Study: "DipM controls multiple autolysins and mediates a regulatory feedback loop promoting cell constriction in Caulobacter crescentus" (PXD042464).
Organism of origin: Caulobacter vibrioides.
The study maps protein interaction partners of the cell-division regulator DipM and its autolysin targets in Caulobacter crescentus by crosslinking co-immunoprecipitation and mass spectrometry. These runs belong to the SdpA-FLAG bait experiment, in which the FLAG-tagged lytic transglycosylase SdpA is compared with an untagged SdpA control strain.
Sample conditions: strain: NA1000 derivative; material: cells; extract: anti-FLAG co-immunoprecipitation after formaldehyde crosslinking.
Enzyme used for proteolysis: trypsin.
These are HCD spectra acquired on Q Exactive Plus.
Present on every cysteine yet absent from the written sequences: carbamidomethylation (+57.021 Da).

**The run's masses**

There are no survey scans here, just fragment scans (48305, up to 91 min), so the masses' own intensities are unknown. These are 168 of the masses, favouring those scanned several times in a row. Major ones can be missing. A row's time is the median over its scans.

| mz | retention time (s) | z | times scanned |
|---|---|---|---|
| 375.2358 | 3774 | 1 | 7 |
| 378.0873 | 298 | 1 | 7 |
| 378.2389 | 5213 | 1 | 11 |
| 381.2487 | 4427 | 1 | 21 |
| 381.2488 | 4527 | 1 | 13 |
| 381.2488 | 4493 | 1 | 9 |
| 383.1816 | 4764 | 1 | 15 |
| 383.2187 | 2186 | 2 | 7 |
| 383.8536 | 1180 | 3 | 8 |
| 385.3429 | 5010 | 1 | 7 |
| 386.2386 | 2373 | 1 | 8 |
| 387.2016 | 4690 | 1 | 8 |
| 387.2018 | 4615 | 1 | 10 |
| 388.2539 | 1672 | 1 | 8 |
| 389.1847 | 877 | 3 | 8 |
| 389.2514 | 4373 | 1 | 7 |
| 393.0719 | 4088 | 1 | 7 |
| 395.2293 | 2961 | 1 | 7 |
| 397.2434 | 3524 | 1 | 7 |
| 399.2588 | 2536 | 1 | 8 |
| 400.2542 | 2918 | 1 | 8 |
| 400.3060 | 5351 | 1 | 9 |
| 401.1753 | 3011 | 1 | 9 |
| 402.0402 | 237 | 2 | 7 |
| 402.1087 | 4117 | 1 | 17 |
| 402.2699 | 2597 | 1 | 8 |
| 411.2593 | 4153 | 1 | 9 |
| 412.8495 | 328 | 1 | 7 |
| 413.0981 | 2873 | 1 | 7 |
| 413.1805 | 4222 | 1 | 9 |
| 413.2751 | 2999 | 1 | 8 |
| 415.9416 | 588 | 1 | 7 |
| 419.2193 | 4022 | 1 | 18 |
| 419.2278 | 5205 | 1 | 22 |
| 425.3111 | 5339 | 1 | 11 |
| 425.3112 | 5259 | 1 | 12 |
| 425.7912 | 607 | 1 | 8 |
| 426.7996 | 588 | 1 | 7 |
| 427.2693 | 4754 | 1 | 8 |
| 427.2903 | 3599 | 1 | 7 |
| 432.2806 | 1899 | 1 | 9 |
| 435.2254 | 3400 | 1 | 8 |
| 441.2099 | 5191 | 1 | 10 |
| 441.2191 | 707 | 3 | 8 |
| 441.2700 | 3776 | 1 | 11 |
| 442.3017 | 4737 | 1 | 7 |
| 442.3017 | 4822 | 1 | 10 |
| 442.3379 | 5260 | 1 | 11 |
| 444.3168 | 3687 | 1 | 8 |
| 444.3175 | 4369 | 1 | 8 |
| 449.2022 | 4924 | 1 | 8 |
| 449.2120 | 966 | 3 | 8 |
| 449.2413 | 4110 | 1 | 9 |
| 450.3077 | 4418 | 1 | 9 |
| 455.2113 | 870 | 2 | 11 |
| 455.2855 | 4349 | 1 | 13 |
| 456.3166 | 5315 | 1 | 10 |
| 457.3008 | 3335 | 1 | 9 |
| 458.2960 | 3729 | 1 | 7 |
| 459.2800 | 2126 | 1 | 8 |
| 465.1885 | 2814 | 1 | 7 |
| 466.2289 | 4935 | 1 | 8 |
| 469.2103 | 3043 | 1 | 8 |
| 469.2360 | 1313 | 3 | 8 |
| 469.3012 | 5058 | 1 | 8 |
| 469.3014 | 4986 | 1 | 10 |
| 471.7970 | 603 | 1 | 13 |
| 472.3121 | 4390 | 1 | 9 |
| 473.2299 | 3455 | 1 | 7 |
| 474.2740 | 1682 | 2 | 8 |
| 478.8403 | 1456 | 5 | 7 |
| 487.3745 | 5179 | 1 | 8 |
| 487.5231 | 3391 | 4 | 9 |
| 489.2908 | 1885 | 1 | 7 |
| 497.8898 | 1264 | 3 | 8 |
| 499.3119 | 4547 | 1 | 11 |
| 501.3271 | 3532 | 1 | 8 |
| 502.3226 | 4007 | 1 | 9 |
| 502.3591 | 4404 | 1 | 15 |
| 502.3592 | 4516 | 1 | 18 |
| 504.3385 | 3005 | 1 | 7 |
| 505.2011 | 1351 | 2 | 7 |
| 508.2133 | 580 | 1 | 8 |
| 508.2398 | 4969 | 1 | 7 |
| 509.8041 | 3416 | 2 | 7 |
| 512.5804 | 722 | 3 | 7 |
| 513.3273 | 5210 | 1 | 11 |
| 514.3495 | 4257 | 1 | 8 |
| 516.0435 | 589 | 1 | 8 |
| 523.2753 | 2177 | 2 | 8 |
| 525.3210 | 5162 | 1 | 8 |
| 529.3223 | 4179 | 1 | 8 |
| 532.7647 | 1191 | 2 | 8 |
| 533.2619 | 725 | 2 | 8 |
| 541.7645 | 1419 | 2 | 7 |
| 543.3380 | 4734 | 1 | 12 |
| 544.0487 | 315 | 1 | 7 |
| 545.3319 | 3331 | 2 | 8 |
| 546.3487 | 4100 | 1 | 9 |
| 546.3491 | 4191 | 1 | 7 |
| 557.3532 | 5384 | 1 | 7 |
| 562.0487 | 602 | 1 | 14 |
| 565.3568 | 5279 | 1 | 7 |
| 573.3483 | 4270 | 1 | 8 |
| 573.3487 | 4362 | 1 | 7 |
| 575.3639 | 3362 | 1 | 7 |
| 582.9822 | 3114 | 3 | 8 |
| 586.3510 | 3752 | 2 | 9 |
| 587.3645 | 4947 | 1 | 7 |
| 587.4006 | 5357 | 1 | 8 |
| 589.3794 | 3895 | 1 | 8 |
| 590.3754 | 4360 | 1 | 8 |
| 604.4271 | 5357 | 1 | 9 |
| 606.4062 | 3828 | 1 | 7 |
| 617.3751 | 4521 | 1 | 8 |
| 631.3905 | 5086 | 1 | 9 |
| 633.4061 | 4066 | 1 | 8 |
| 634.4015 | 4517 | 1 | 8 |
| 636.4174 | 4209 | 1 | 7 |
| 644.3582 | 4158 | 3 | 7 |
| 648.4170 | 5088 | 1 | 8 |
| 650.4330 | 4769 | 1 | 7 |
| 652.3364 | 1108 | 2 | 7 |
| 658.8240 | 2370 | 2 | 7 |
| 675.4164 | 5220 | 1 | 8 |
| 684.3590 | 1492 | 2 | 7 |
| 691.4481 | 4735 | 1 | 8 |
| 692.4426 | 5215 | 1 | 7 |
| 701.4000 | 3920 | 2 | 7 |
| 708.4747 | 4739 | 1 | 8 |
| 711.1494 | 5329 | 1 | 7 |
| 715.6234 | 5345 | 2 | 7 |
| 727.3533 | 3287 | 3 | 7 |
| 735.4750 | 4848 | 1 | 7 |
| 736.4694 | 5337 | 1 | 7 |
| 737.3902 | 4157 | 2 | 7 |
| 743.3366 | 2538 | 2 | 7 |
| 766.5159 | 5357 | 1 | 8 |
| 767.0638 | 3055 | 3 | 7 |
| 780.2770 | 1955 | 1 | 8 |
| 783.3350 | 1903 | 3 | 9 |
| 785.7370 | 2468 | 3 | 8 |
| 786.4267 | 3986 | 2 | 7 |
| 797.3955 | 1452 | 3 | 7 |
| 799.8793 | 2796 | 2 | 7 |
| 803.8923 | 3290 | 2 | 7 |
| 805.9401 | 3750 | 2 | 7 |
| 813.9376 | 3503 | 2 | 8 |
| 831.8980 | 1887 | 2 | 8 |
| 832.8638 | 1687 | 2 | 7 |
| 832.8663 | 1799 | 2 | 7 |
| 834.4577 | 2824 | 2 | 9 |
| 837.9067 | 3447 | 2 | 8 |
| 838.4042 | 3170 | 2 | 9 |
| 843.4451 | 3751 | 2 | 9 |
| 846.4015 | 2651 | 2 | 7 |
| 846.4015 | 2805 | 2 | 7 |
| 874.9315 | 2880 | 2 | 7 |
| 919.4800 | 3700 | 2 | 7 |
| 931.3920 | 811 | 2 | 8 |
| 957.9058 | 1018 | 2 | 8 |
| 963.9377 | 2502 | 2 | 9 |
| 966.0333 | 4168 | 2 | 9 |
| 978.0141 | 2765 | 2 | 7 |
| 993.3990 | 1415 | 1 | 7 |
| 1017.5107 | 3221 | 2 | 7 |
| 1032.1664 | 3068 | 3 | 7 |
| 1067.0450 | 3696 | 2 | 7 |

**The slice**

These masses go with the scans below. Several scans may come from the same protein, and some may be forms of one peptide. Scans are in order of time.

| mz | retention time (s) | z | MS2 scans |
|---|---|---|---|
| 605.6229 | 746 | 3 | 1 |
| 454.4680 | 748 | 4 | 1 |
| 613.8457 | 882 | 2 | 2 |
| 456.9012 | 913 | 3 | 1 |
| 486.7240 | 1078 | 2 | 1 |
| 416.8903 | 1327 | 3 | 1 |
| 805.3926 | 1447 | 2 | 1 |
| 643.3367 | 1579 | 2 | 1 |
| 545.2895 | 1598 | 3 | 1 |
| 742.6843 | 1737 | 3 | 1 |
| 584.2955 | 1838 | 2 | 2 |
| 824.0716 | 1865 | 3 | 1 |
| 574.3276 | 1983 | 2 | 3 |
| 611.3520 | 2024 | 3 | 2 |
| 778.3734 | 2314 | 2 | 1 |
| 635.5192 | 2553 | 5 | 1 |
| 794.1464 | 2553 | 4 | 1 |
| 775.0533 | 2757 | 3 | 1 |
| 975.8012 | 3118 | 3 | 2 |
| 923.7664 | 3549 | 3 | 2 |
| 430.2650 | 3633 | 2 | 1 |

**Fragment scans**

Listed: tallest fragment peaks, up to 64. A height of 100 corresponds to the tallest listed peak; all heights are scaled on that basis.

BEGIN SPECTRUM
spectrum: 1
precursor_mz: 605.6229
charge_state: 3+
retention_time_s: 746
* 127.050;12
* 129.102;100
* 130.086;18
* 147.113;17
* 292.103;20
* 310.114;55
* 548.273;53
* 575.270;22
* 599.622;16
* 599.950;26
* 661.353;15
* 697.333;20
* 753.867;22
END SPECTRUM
Matched peaks: 147.11 y1; 661.35 y5; 575.27 y9++; 548.27 y13+++; 310.11 b3; 129.10 y1-H2O; 130.09 y1-NH3; 292.10 b3-H2O; 697.33 b12-H2O++; 599.62 prec-H2O+++; 599.95 prec-NH3+++
Proposed peptides:
1) GDHLDKPEFDKEQEK (confidence 0.90)

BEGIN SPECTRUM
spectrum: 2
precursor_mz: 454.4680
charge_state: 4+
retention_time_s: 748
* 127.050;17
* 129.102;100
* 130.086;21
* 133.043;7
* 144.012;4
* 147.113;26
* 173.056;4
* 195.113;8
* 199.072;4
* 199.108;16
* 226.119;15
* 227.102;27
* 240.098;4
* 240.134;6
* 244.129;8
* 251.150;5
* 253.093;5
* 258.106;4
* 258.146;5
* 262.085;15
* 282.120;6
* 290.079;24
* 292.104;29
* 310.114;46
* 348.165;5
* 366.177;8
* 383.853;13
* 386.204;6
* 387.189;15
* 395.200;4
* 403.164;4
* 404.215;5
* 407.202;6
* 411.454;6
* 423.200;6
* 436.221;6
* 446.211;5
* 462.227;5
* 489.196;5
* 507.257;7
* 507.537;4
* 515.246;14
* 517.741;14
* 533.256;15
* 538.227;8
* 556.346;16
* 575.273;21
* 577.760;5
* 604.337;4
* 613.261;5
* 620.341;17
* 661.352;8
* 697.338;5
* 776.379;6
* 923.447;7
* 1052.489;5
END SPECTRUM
Same neutral mass as scan 1, in a different charge state and at about the same time. Shared peaks include that scan's b3, y1, y5 and y9++.
Matched peaks: 147.11 y1; 404.22 y3; 533.26 y4; 661.35 y5; 776.38 y6; 923.45 y7; 462.23 y7++; 1052.49 y8; 575.27 y9++; 383.85 y9+++; 411.45 y13++++; 173.06 b2; 310.11 b3; 423.20 b4; 538.23 b5; 577.76 b10++; 129.10 y1-H2O; 130.09 y1-NH3; 258.15 y2-H2O; 386.20 y3-H2O; 387.19 y3-NH3; 515.25 y4-H2O; 517.74 y8-H2O++; 292.10 b3-H2O; 282.12 a3; 199.11 int PE-CO; 227.10 int PE; 244.13 int DK; 251.15 int HL; 253.09 int DH; 366.18 int DHL; 489.20 int PEFD
Proposed peptides:
1) GDHLDKPEFDKEQEK (confidence 0.99)
Further peaks fit a co-eluting peptide: CELAAAM[Oxidation]K, 2+, precursor 455.21. Ions: 290.08 b2; 403.16 b3; 436.22 y4; 507.26 y5; 620.34 y6

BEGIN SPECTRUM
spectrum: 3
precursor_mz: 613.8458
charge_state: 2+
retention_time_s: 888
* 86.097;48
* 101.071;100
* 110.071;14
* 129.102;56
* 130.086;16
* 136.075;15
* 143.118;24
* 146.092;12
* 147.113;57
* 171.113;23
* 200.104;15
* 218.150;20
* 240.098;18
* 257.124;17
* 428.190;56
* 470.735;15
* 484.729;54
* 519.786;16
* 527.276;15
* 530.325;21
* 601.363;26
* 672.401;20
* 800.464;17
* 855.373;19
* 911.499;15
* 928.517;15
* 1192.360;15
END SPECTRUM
Matched peaks: 147.11 y1; 218.15 y2; 530.33 y6; 601.36 y7; 672.40 y8; 800.46 y9; 928.52 y10; 171.11 b2; 129.10 y1-H2O; 130.09 y1-NH3; 911.50 y10-NH3; 143.12 a2; 200.10 int AQ; 257.12 int QQ; 86.10 imm. L/I; 101.07 imm. Q
Proposed peptides:
1) VAQQQAAGAALAK (confidence 0.99)

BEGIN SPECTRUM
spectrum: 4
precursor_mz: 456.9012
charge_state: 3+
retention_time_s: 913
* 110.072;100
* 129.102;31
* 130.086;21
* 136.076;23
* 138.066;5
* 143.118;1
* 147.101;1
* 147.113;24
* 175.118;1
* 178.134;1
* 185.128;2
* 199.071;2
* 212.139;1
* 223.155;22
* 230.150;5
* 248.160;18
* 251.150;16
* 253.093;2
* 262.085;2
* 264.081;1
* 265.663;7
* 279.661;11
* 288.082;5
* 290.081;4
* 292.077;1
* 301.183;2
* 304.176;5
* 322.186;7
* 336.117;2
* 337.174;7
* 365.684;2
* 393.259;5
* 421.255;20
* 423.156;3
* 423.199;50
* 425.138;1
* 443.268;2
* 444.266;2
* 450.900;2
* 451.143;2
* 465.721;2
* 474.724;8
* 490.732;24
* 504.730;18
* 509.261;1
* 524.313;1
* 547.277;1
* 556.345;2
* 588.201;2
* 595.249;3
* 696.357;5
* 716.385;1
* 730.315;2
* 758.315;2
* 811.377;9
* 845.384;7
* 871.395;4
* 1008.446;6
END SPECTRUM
Matched peaks: 147.11 y1; 248.16 y2; 696.36 y6; 811.38 y7; 474.72 y8++; 251.15 b2; 322.19 b3; 421.26 b4; 279.66 b5++; 337.17 b6++; 365.68 b7++; 845.38 b8; 423.20 b8++; 1008.45 b9; 504.73 b9++; 129.10 y1-H2O; 130.09 y1-NH3; 230.15 y2-H2O; 465.72 y8-H2O++; 304.18 b3-H2O; 223.16 a2; 393.26 a4; 450.90 prec-H2O+++; 185.13 int IA; 253.09 int HD; 288.08 int DGD; 336.12 int GDY; 425.14 int HDGD; 451.14 int DGDY; 110.07 imm. H; 136.08 imm. Y
Proposed peptides:
1) HIAVHDGDYITK (confidence 0.99)

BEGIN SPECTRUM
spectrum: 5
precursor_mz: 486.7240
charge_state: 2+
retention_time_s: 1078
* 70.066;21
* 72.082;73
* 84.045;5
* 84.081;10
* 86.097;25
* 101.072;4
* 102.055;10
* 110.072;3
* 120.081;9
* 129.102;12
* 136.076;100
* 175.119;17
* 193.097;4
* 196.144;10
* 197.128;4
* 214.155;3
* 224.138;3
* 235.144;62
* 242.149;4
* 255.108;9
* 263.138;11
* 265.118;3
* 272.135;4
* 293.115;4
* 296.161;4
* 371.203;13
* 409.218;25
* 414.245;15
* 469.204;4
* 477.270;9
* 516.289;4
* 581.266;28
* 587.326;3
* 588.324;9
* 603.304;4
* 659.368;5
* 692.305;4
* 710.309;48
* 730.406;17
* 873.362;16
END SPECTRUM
Matched peaks: 175.12 y1; 409.22 y3; 581.27 y5; 710.31 y6; 263.14 b2; 235.14 a2; 265.12 int YE-CO; 293.12 int YE; 72.08 imm. V; 84.05 imm. E-H2O; 102.06 imm. E; 120.08 imm. F; 136.08 imm. Y
Proposed peptides:
1) VYEGDFSR (confidence 0.99)

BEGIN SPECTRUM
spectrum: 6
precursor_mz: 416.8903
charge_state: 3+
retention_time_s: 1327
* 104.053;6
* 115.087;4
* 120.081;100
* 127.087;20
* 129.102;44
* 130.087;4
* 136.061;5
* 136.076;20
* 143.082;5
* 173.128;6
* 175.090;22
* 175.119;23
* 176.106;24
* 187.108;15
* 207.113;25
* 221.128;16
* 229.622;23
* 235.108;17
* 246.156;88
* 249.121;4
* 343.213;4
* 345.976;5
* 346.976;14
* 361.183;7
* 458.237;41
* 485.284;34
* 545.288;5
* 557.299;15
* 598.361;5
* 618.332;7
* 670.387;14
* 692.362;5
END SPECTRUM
Matched peaks: 175.12 y1; 246.16 y2; 361.18 y3; 458.24 y4; 229.62 y4++; 557.30 y5; 670.39 y6; 249.12 b2; 692.36 b6; 221.13 a2; 120.08 imm. F
Proposed peptides:
1) FTSDKLVPDAR (confidence 0.99)

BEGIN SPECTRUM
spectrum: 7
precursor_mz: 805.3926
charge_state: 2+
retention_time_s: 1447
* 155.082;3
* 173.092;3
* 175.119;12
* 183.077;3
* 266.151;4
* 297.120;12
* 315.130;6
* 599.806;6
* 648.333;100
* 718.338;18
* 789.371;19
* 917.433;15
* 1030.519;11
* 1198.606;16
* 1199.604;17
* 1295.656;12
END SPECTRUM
Matched peaks: 175.12 y1; 718.34 y6; 789.37 y7; 917.43 y8; 1030.52 y9; 1198.61 y11; 599.81 y11++; 1295.66 y12; 648.33 y12++; 315.13 b3; 183.08 b2-H2O; 297.12 b3-H2O; 173.09 a2; 266.15 int PPA; 1199.60 y11 13C
Proposed peptides:
1) EANPPALQAPTETDR (confidence 0.99)

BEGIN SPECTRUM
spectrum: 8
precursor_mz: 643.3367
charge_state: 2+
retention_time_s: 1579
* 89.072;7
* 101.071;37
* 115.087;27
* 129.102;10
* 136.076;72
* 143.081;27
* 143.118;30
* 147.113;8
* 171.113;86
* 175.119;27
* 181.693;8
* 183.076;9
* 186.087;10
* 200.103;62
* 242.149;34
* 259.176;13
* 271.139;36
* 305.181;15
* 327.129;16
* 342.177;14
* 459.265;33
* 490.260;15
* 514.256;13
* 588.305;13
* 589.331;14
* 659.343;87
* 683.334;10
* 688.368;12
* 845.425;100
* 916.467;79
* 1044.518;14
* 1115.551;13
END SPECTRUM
Matched peaks: 175.12 y1; 459.27 y4; 588.31 y5; 659.34 y6; 845.43 y7; 916.47 y8; 1044.52 y9; 1115.55 y10; 171.11 b2; 242.15 b3; 514.26 y9-NH3++; 143.12 a2; 115.09 int AA-CO; 143.08 int AA; 186.09 int GQ; 200.10 int AQ; 271.14 int AAQ; 342.18 int AAQA; 101.07 imm. Q
Proposed peptides:
1) VAAQAWAEGQVR (confidence 0.99)

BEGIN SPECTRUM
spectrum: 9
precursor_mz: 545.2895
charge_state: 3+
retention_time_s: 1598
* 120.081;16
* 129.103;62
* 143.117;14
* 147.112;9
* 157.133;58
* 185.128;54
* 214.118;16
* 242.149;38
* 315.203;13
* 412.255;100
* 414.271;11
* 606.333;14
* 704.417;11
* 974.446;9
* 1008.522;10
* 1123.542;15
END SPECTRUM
Matched peaks: 147.11 y1; 315.20 y3; 412.26 y4; 606.33 y6; 1008.52 y10; 1123.54 y11; 185.13 b2; 242.15 b3; 129.10 y1-H2O; 157.13 a2; 214.12 int GVG
Proposed peptides:
1) LAGVGLDSSEVGHPPAK (confidence 0.99)

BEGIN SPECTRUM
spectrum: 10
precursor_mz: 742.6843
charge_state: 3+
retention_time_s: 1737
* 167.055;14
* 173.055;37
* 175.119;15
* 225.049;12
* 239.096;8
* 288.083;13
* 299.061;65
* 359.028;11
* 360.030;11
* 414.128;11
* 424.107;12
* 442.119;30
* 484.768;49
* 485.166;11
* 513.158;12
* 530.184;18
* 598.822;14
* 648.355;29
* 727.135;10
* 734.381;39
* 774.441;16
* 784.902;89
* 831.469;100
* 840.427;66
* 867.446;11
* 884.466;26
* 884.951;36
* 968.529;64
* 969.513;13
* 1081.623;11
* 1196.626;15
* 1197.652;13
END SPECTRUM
Matched peaks: 175.12 y1; 774.44 y7; 831.47 y8; 968.53 y9; 484.77 y9++; 1081.62 y10; 1196.63 y11; 598.82 y11++; 648.36 y12++; 734.38 y14++; 784.90 y15++; 173.06 b2; 288.08 b3; 530.18 b6; 840.43 y16-NH3++; 442.12 b5-NH3; 513.16 b6-NH3
Proposed peptides:
1) DGDGNAQTGDVDLHGSSNVLVR (confidence 0.99)

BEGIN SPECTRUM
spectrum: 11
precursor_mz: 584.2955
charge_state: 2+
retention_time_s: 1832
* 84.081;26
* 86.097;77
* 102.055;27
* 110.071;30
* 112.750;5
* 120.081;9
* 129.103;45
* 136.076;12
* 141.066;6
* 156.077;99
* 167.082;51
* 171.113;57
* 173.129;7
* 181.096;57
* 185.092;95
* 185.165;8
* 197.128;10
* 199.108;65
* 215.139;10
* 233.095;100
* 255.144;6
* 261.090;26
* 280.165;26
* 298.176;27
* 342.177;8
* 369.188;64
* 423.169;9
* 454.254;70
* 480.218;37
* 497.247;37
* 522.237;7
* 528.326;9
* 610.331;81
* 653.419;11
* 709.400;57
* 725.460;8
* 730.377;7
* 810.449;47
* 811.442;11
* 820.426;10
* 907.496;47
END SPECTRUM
Matched peaks: 156.08 y1; 255.14 y2; 369.19 y4; 497.25 y5; 610.33 y6; 709.40 y7; 810.45 y8; 907.50 y9; 454.25 y9++; 261.09 b2; 480.22 y5-NH3; 102.06 a1; 233.10 a2; 171.11 int PT-CO; 181.10 int PT-H2O; 199.11 int PT; 280.17 int PTV-H2O; 298.18 int PTV; 342.18 int QGGV; 86.10 imm. L/I; 110.07 imm. H
Proposed peptides:
1) EMPTVIQGGVH (confidence 0.99)

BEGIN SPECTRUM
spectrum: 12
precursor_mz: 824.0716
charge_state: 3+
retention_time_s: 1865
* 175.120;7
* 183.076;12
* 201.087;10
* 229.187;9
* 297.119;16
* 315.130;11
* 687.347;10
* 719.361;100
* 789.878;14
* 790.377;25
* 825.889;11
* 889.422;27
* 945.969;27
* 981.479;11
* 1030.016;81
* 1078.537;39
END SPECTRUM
Relative to scan 7, this peptide measures about 860.42 Da heavier. The peaks in common include that scan's b3 and y1. Moved by the same mass, divided by the ion's charge: that scan's y11++ to 1030.02 (y19++ here), y12++ to 1078.54 (y20++ here).
Matched peaks: 175.12 y1; 789.88 y14++; 889.42 y16++; 945.97 y17++; 981.48 y18++; 1030.02 y19++; 1078.54 y20++; 719.36 y20+++; 201.09 b2; 315.13 b3; 790.38 y7-H2O; 183.08 b2-H2O; 297.12 b3-H2O
Proposed peptides:
1) EANPPALQAPTETDRANTEAFAR (confidence 0.90)

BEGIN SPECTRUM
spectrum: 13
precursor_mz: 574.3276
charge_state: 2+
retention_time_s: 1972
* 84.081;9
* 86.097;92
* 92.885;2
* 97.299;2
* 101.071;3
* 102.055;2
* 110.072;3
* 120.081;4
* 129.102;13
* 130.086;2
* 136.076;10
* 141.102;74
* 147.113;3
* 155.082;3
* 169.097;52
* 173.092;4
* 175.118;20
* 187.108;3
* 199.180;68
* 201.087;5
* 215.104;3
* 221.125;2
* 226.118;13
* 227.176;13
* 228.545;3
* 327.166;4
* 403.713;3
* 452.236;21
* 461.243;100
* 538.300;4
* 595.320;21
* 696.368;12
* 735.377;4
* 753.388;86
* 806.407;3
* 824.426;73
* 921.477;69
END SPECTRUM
Matched peaks: 175.12 y1; 538.30 y4; 595.32 y5; 696.37 y6; 753.39 y7; 824.43 y8; 921.48 y9; 461.24 y9++; 227.18 b2; 735.38 y7-H2O; 806.41 y8-H2O; 403.71 y8-H2O++; 452.24 y9-H2O++; 199.18 a2; 141.10 int PA-CO; 169.10 int PA; 226.12 int PAG; 327.17 int PAGT; 86.10 imm. L/I; 136.08 imm. Y
Proposed peptides:
1) LIPAGTGSYLR (confidence 0.99)

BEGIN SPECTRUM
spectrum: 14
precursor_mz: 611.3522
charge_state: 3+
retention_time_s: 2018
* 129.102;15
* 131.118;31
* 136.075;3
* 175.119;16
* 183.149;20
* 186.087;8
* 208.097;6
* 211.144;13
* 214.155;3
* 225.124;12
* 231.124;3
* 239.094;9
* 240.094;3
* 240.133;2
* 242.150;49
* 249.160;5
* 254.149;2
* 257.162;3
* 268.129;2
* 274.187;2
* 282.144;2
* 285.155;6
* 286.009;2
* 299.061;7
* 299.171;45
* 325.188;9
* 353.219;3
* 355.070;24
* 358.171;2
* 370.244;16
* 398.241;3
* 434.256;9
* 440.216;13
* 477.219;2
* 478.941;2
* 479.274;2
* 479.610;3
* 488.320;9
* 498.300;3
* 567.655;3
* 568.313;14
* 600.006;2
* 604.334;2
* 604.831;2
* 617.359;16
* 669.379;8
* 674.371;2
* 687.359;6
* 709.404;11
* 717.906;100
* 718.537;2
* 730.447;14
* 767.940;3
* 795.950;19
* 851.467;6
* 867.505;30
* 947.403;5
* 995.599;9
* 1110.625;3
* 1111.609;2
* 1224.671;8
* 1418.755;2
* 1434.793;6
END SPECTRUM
Matched peaks: 175.12 y1; 274.19 y2; 488.32 y4; 617.36 y5; 730.45 y6; 867.51 y7; 434.26 y7++; 995.60 y8; 498.30 y8++; 1110.63 y9; 1224.67 y10; 669.38 y11++; 1434.79 y12; 717.91 y12++; 795.95 y14++; 242.15 b2; 299.17 b3; 398.24 b4; 257.16 y2-NH3; 370.24 y3-NH3; 851.47 y15-NH3++; 225.12 b2-NH3; 282.14 b3-NH3; 214.16 a2; 183.15 int PI-CO; 186.09 int QG; 211.14 int PI; 254.15 int GVP; 285.16 int QGV; 325.19 int PIN; 358.17 int NDK; 440.22 int PIND; 568.31 int PINDK
Proposed peptides:
1) LQGVPINDKHIETIVR (confidence 0.99)

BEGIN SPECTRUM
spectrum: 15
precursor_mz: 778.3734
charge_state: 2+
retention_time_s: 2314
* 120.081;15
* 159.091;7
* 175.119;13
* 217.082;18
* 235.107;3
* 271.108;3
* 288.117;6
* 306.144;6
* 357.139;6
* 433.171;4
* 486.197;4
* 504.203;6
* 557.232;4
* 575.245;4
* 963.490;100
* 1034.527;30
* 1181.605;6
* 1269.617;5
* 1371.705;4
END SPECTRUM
Matched peaks: 175.12 y1; 963.49 y9; 1034.53 y10; 1181.61 y11; 217.08 b2; 288.12 b3; 357.14 b4-H2O; 575.25 b6-H2O; 235.11 int SF; 306.14 int ASF; 120.08 imm. F
Proposed peptides:
1) TDASFAPSASAEFVR (confidence 0.90)

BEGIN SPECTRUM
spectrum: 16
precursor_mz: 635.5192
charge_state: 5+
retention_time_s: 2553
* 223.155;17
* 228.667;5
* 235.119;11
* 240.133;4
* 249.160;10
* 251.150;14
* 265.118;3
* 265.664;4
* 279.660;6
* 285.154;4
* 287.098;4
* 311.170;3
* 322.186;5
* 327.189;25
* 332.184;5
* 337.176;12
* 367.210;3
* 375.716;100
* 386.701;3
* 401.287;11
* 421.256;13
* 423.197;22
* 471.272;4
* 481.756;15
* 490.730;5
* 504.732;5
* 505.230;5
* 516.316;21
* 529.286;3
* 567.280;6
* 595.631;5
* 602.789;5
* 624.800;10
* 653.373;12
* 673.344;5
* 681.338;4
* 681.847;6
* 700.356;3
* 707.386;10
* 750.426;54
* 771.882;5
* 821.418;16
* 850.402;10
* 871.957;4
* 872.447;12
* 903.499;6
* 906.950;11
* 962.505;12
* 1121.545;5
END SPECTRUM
Relative to scan 4, the neutral mass is about 1804.88 Da heavier. Recurring here: scan 4's b2, b3, b4, b5++, b6++, b8++ and b9++.
Matched peaks: 401.29 y3; 516.32 y4; 653.37 y5; 327.19 y5++; 750.43 y6; 375.72 y6++; 962.51 y8; 481.76 y8++; 567.28 y10++; 624.80 y11++; 681.34 y12++; 251.15 b2; 322.19 b3; 421.26 b4; 279.66 b5++; 673.34 b6; 337.18 b6++; 423.20 b8++; 504.73 b9++; 1121.55 b10; 850.40 b15++; 906.95 b16++; 367.21 y6-NH3++; 602.79 b11-H2O++; 223.16 a2; 235.12 int PH; 287.10 int DGN; 505.23 b9++ 13C
Proposed peptides:
1) HIAVHDGDYITKGEYIIDGNPDPHDILR (confidence 0.99)

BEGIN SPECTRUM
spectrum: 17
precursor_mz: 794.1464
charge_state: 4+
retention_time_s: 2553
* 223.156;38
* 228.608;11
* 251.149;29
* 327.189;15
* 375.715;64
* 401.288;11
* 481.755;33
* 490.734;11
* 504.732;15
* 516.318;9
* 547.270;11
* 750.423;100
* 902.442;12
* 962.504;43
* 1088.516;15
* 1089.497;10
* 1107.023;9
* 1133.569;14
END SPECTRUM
The same neutral mass as scan 16, in a different charge state and at about the same time. The peaks in common include that scan's b9++, y3, y4, y5++, y6, y6++, y8 and y8++.
Matched peaks: 401.29 y3; 516.32 y4; 327.19 y5++; 750.42 y6; 375.72 y6++; 962.50 y8; 481.76 y8++; 1133.57 y10; 251.15 b2; 504.73 b9++; 223.16 a2
Proposed peptides:
1) HIAVHDGDYITKGEYIIDGNPDPHDILR (confidence 0.90)

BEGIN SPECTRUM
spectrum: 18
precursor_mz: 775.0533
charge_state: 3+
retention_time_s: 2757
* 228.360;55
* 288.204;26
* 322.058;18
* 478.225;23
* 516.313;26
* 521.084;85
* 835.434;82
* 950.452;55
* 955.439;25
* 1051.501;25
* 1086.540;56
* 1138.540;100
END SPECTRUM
Matched peaks: 288.20 y2; 516.31 y4; 835.43 y7; 950.45 y8; 1051.50 y9; 1138.54 y10; 1086.54 b11; 955.44 b10-H2O; 478.23 b10-H2O++
Proposed peptides:
1) KSASPNGTETLVSTDGFDVELR (confidence 0.90)

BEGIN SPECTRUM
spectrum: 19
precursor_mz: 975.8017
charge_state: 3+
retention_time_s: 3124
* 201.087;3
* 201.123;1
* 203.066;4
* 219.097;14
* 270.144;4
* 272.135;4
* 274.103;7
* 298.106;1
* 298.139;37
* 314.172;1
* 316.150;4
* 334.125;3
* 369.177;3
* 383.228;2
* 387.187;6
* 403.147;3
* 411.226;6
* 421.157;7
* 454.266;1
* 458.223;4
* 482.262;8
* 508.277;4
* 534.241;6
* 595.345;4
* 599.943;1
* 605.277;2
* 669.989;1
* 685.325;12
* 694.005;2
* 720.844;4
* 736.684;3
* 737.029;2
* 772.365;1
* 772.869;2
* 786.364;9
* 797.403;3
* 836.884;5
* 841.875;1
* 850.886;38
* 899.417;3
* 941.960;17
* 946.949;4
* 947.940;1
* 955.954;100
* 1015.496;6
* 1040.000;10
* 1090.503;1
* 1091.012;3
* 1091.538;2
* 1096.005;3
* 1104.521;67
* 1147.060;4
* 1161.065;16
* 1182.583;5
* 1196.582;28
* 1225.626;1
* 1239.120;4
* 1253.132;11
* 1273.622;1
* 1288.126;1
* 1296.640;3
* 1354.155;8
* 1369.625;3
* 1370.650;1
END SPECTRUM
Matched peaks: 219.10 y2; 334.13 y3; 421.16 y4; 534.24 y5; 605.28 y6; 1015.50 y10; 1225.63 y12; 272.14 b2; 685.33 b11++; 720.84 b12++; 786.36 b13++; 850.89 b14++; 899.42 b15++; 955.95 b16++; 1040.00 b18++; 1104.52 b19++; 1161.07 b20++; 1196.58 b21++; 1253.13 b22++; 1296.64 b23++; 1354.16 b24++; 201.09 y2-H2O; 403.15 y4-H2O; 841.88 b14-H2O++; 946.95 b16-H2O++; 1096.01 b19-NH3++; 1288.13 b23-NH3++; 201.12 int LS; 203.07 int SD; 274.10 int SDA; 298.14 int PAE; 314.17 int AEI; 316.15 int LSD; 387.19 int ALSD; 411.23 int LPAE; 482.26 int PAEIA; 508.28 int PLPAE; 595.35 int PAEIAL
Proposed peptides:
1) RDEQLAQQREDAMEPLPAEIALSDAE (confidence 0.99)

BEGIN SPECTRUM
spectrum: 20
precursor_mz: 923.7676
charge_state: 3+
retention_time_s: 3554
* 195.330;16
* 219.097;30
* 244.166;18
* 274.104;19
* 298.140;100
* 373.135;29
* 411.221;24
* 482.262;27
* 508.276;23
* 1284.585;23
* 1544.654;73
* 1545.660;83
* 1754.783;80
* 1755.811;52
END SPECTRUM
Matched peaks: 219.10 y2; 373.14 b3; 1284.59 b11; 1544.65 b13; 1754.78 b15; 274.10 int SDA; 298.14 int PAE; 411.22 int LPAE; 482.26 int PAEIA; 508.28 int PLPAE; 1545.66 b13 13C
Proposed peptides:
1) DEQLAQQREDAMEPLPAEIALSDAE (confidence 0.60)
2) something unlisted (confidence 0.40)

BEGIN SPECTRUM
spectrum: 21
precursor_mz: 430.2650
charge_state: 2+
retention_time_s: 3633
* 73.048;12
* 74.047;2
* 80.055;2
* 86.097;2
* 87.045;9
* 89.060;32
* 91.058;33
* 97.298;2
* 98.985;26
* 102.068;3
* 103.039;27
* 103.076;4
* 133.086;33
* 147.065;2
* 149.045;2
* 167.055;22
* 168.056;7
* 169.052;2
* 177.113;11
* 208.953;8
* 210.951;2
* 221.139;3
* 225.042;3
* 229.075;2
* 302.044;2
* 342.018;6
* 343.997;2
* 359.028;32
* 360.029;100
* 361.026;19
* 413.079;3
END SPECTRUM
Matched peaks: none
Proposed peptides: unknown

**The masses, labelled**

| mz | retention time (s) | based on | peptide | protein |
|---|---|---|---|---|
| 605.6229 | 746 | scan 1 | GDHLDKPEFDKEQEK | rpoC |
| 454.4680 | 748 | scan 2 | GDHLDKPEFDKEQEK | rpoC |
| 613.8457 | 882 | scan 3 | VAQQQAAGAALAK | Lipoprotein (A0A0H3C6J5) |
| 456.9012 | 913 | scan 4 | HIAVHDGDYITK | rpoC |
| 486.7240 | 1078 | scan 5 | VYEGDFSR | purC1 |
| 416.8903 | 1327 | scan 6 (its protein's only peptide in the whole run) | FTSDKLVPDAR | Esterase lipase family protein (A0A0H3C2K6) (rests on one peptide) |
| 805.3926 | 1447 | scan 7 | EANPPALQAPTETDR | Lipoprotein (A0A0H3C6J5) |
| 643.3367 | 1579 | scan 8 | VAAQAWAEGQVR | GumN superfamily protein (A0A0H3C5F2) |
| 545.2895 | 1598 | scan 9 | LAGVGLDSSEVGHPPAK | CCNA_03284 |
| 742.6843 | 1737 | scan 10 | DGDGNAQTGDVDLHGSSNVLVR | mannose-1-phosphate guanylyltransferase (A0A0H3CDV9) |
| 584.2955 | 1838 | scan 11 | EMPTVIQGGVH | purC1 |
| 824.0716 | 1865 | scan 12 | EANPPALQAPTETDRANTEAFAR | Lipoprotein (A0A0H3C6J5) |
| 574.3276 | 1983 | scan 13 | LIPAGTGSYLR | rpoC |
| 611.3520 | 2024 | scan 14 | LQGVPINDKHIETIVR | rpoC |
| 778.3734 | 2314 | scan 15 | TDASFAPSASAEFVR | CCNA_03284 |
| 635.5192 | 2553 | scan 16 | HIAVHDGDYITKGEYIIDGNPDPHDILR | rpoC |
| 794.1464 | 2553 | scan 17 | HIAVHDGDYITKGEYIIDGNPDPHDILR | rpoC |
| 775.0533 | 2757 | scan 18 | KSASPNGTETLVSTDGFDVELR | mannose-1-phosphate guanylyltransferase (A0A0H3CDV9) |
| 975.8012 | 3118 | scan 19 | RDEQLAQQREDAMEPLPAEIALSDAE | rpoC |
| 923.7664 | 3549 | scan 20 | DEQLAQQREDAMEPLPAEIALSDAE (uncertain) | rpoC, if the peptide is right |
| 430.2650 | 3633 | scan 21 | unlabelled | - |

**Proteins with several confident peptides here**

- Scans 1, 2, 4, 13, 14, 16, 17 and 19: 6 peptides of DNA-directed RNA polymerase subunit beta' (rpoC, Q9AAU1). These scans cover residues 1191-1218, 1239-1254, 1273-1287, 1352-1362 and 1371-1396 of its 1396 residues. Scan 20 may belong here too.
- Scans 3, 7 and 12: 3 peptides of Lipoprotein (CCNA_01445, A0A0H3C6J5). These scans cover residues 76-88 and 110-132 of its 146 residues.
- Scans 5 and 11: 2 peptides of Phosphoribosylaminoimidazole-succinocarboxamide synthase 1 (purC1, Q9A5F9). These scans cover residues 184-191 and 242-252 of its 252 residues.
- Scans 9 and 15: 2 peptides of Adenine deaminase (CCNA_03284, B8H3Z4). These scans cover residues 2-16 and 170-186 of its 344 residues.
- Scans 10 and 18: 2 peptides of mannose-1-phosphate guanylyltransferase (CCNA_03733, A0A0H3CDV9). These scans cover residues 285-306 and 358-379 of its 436 residues.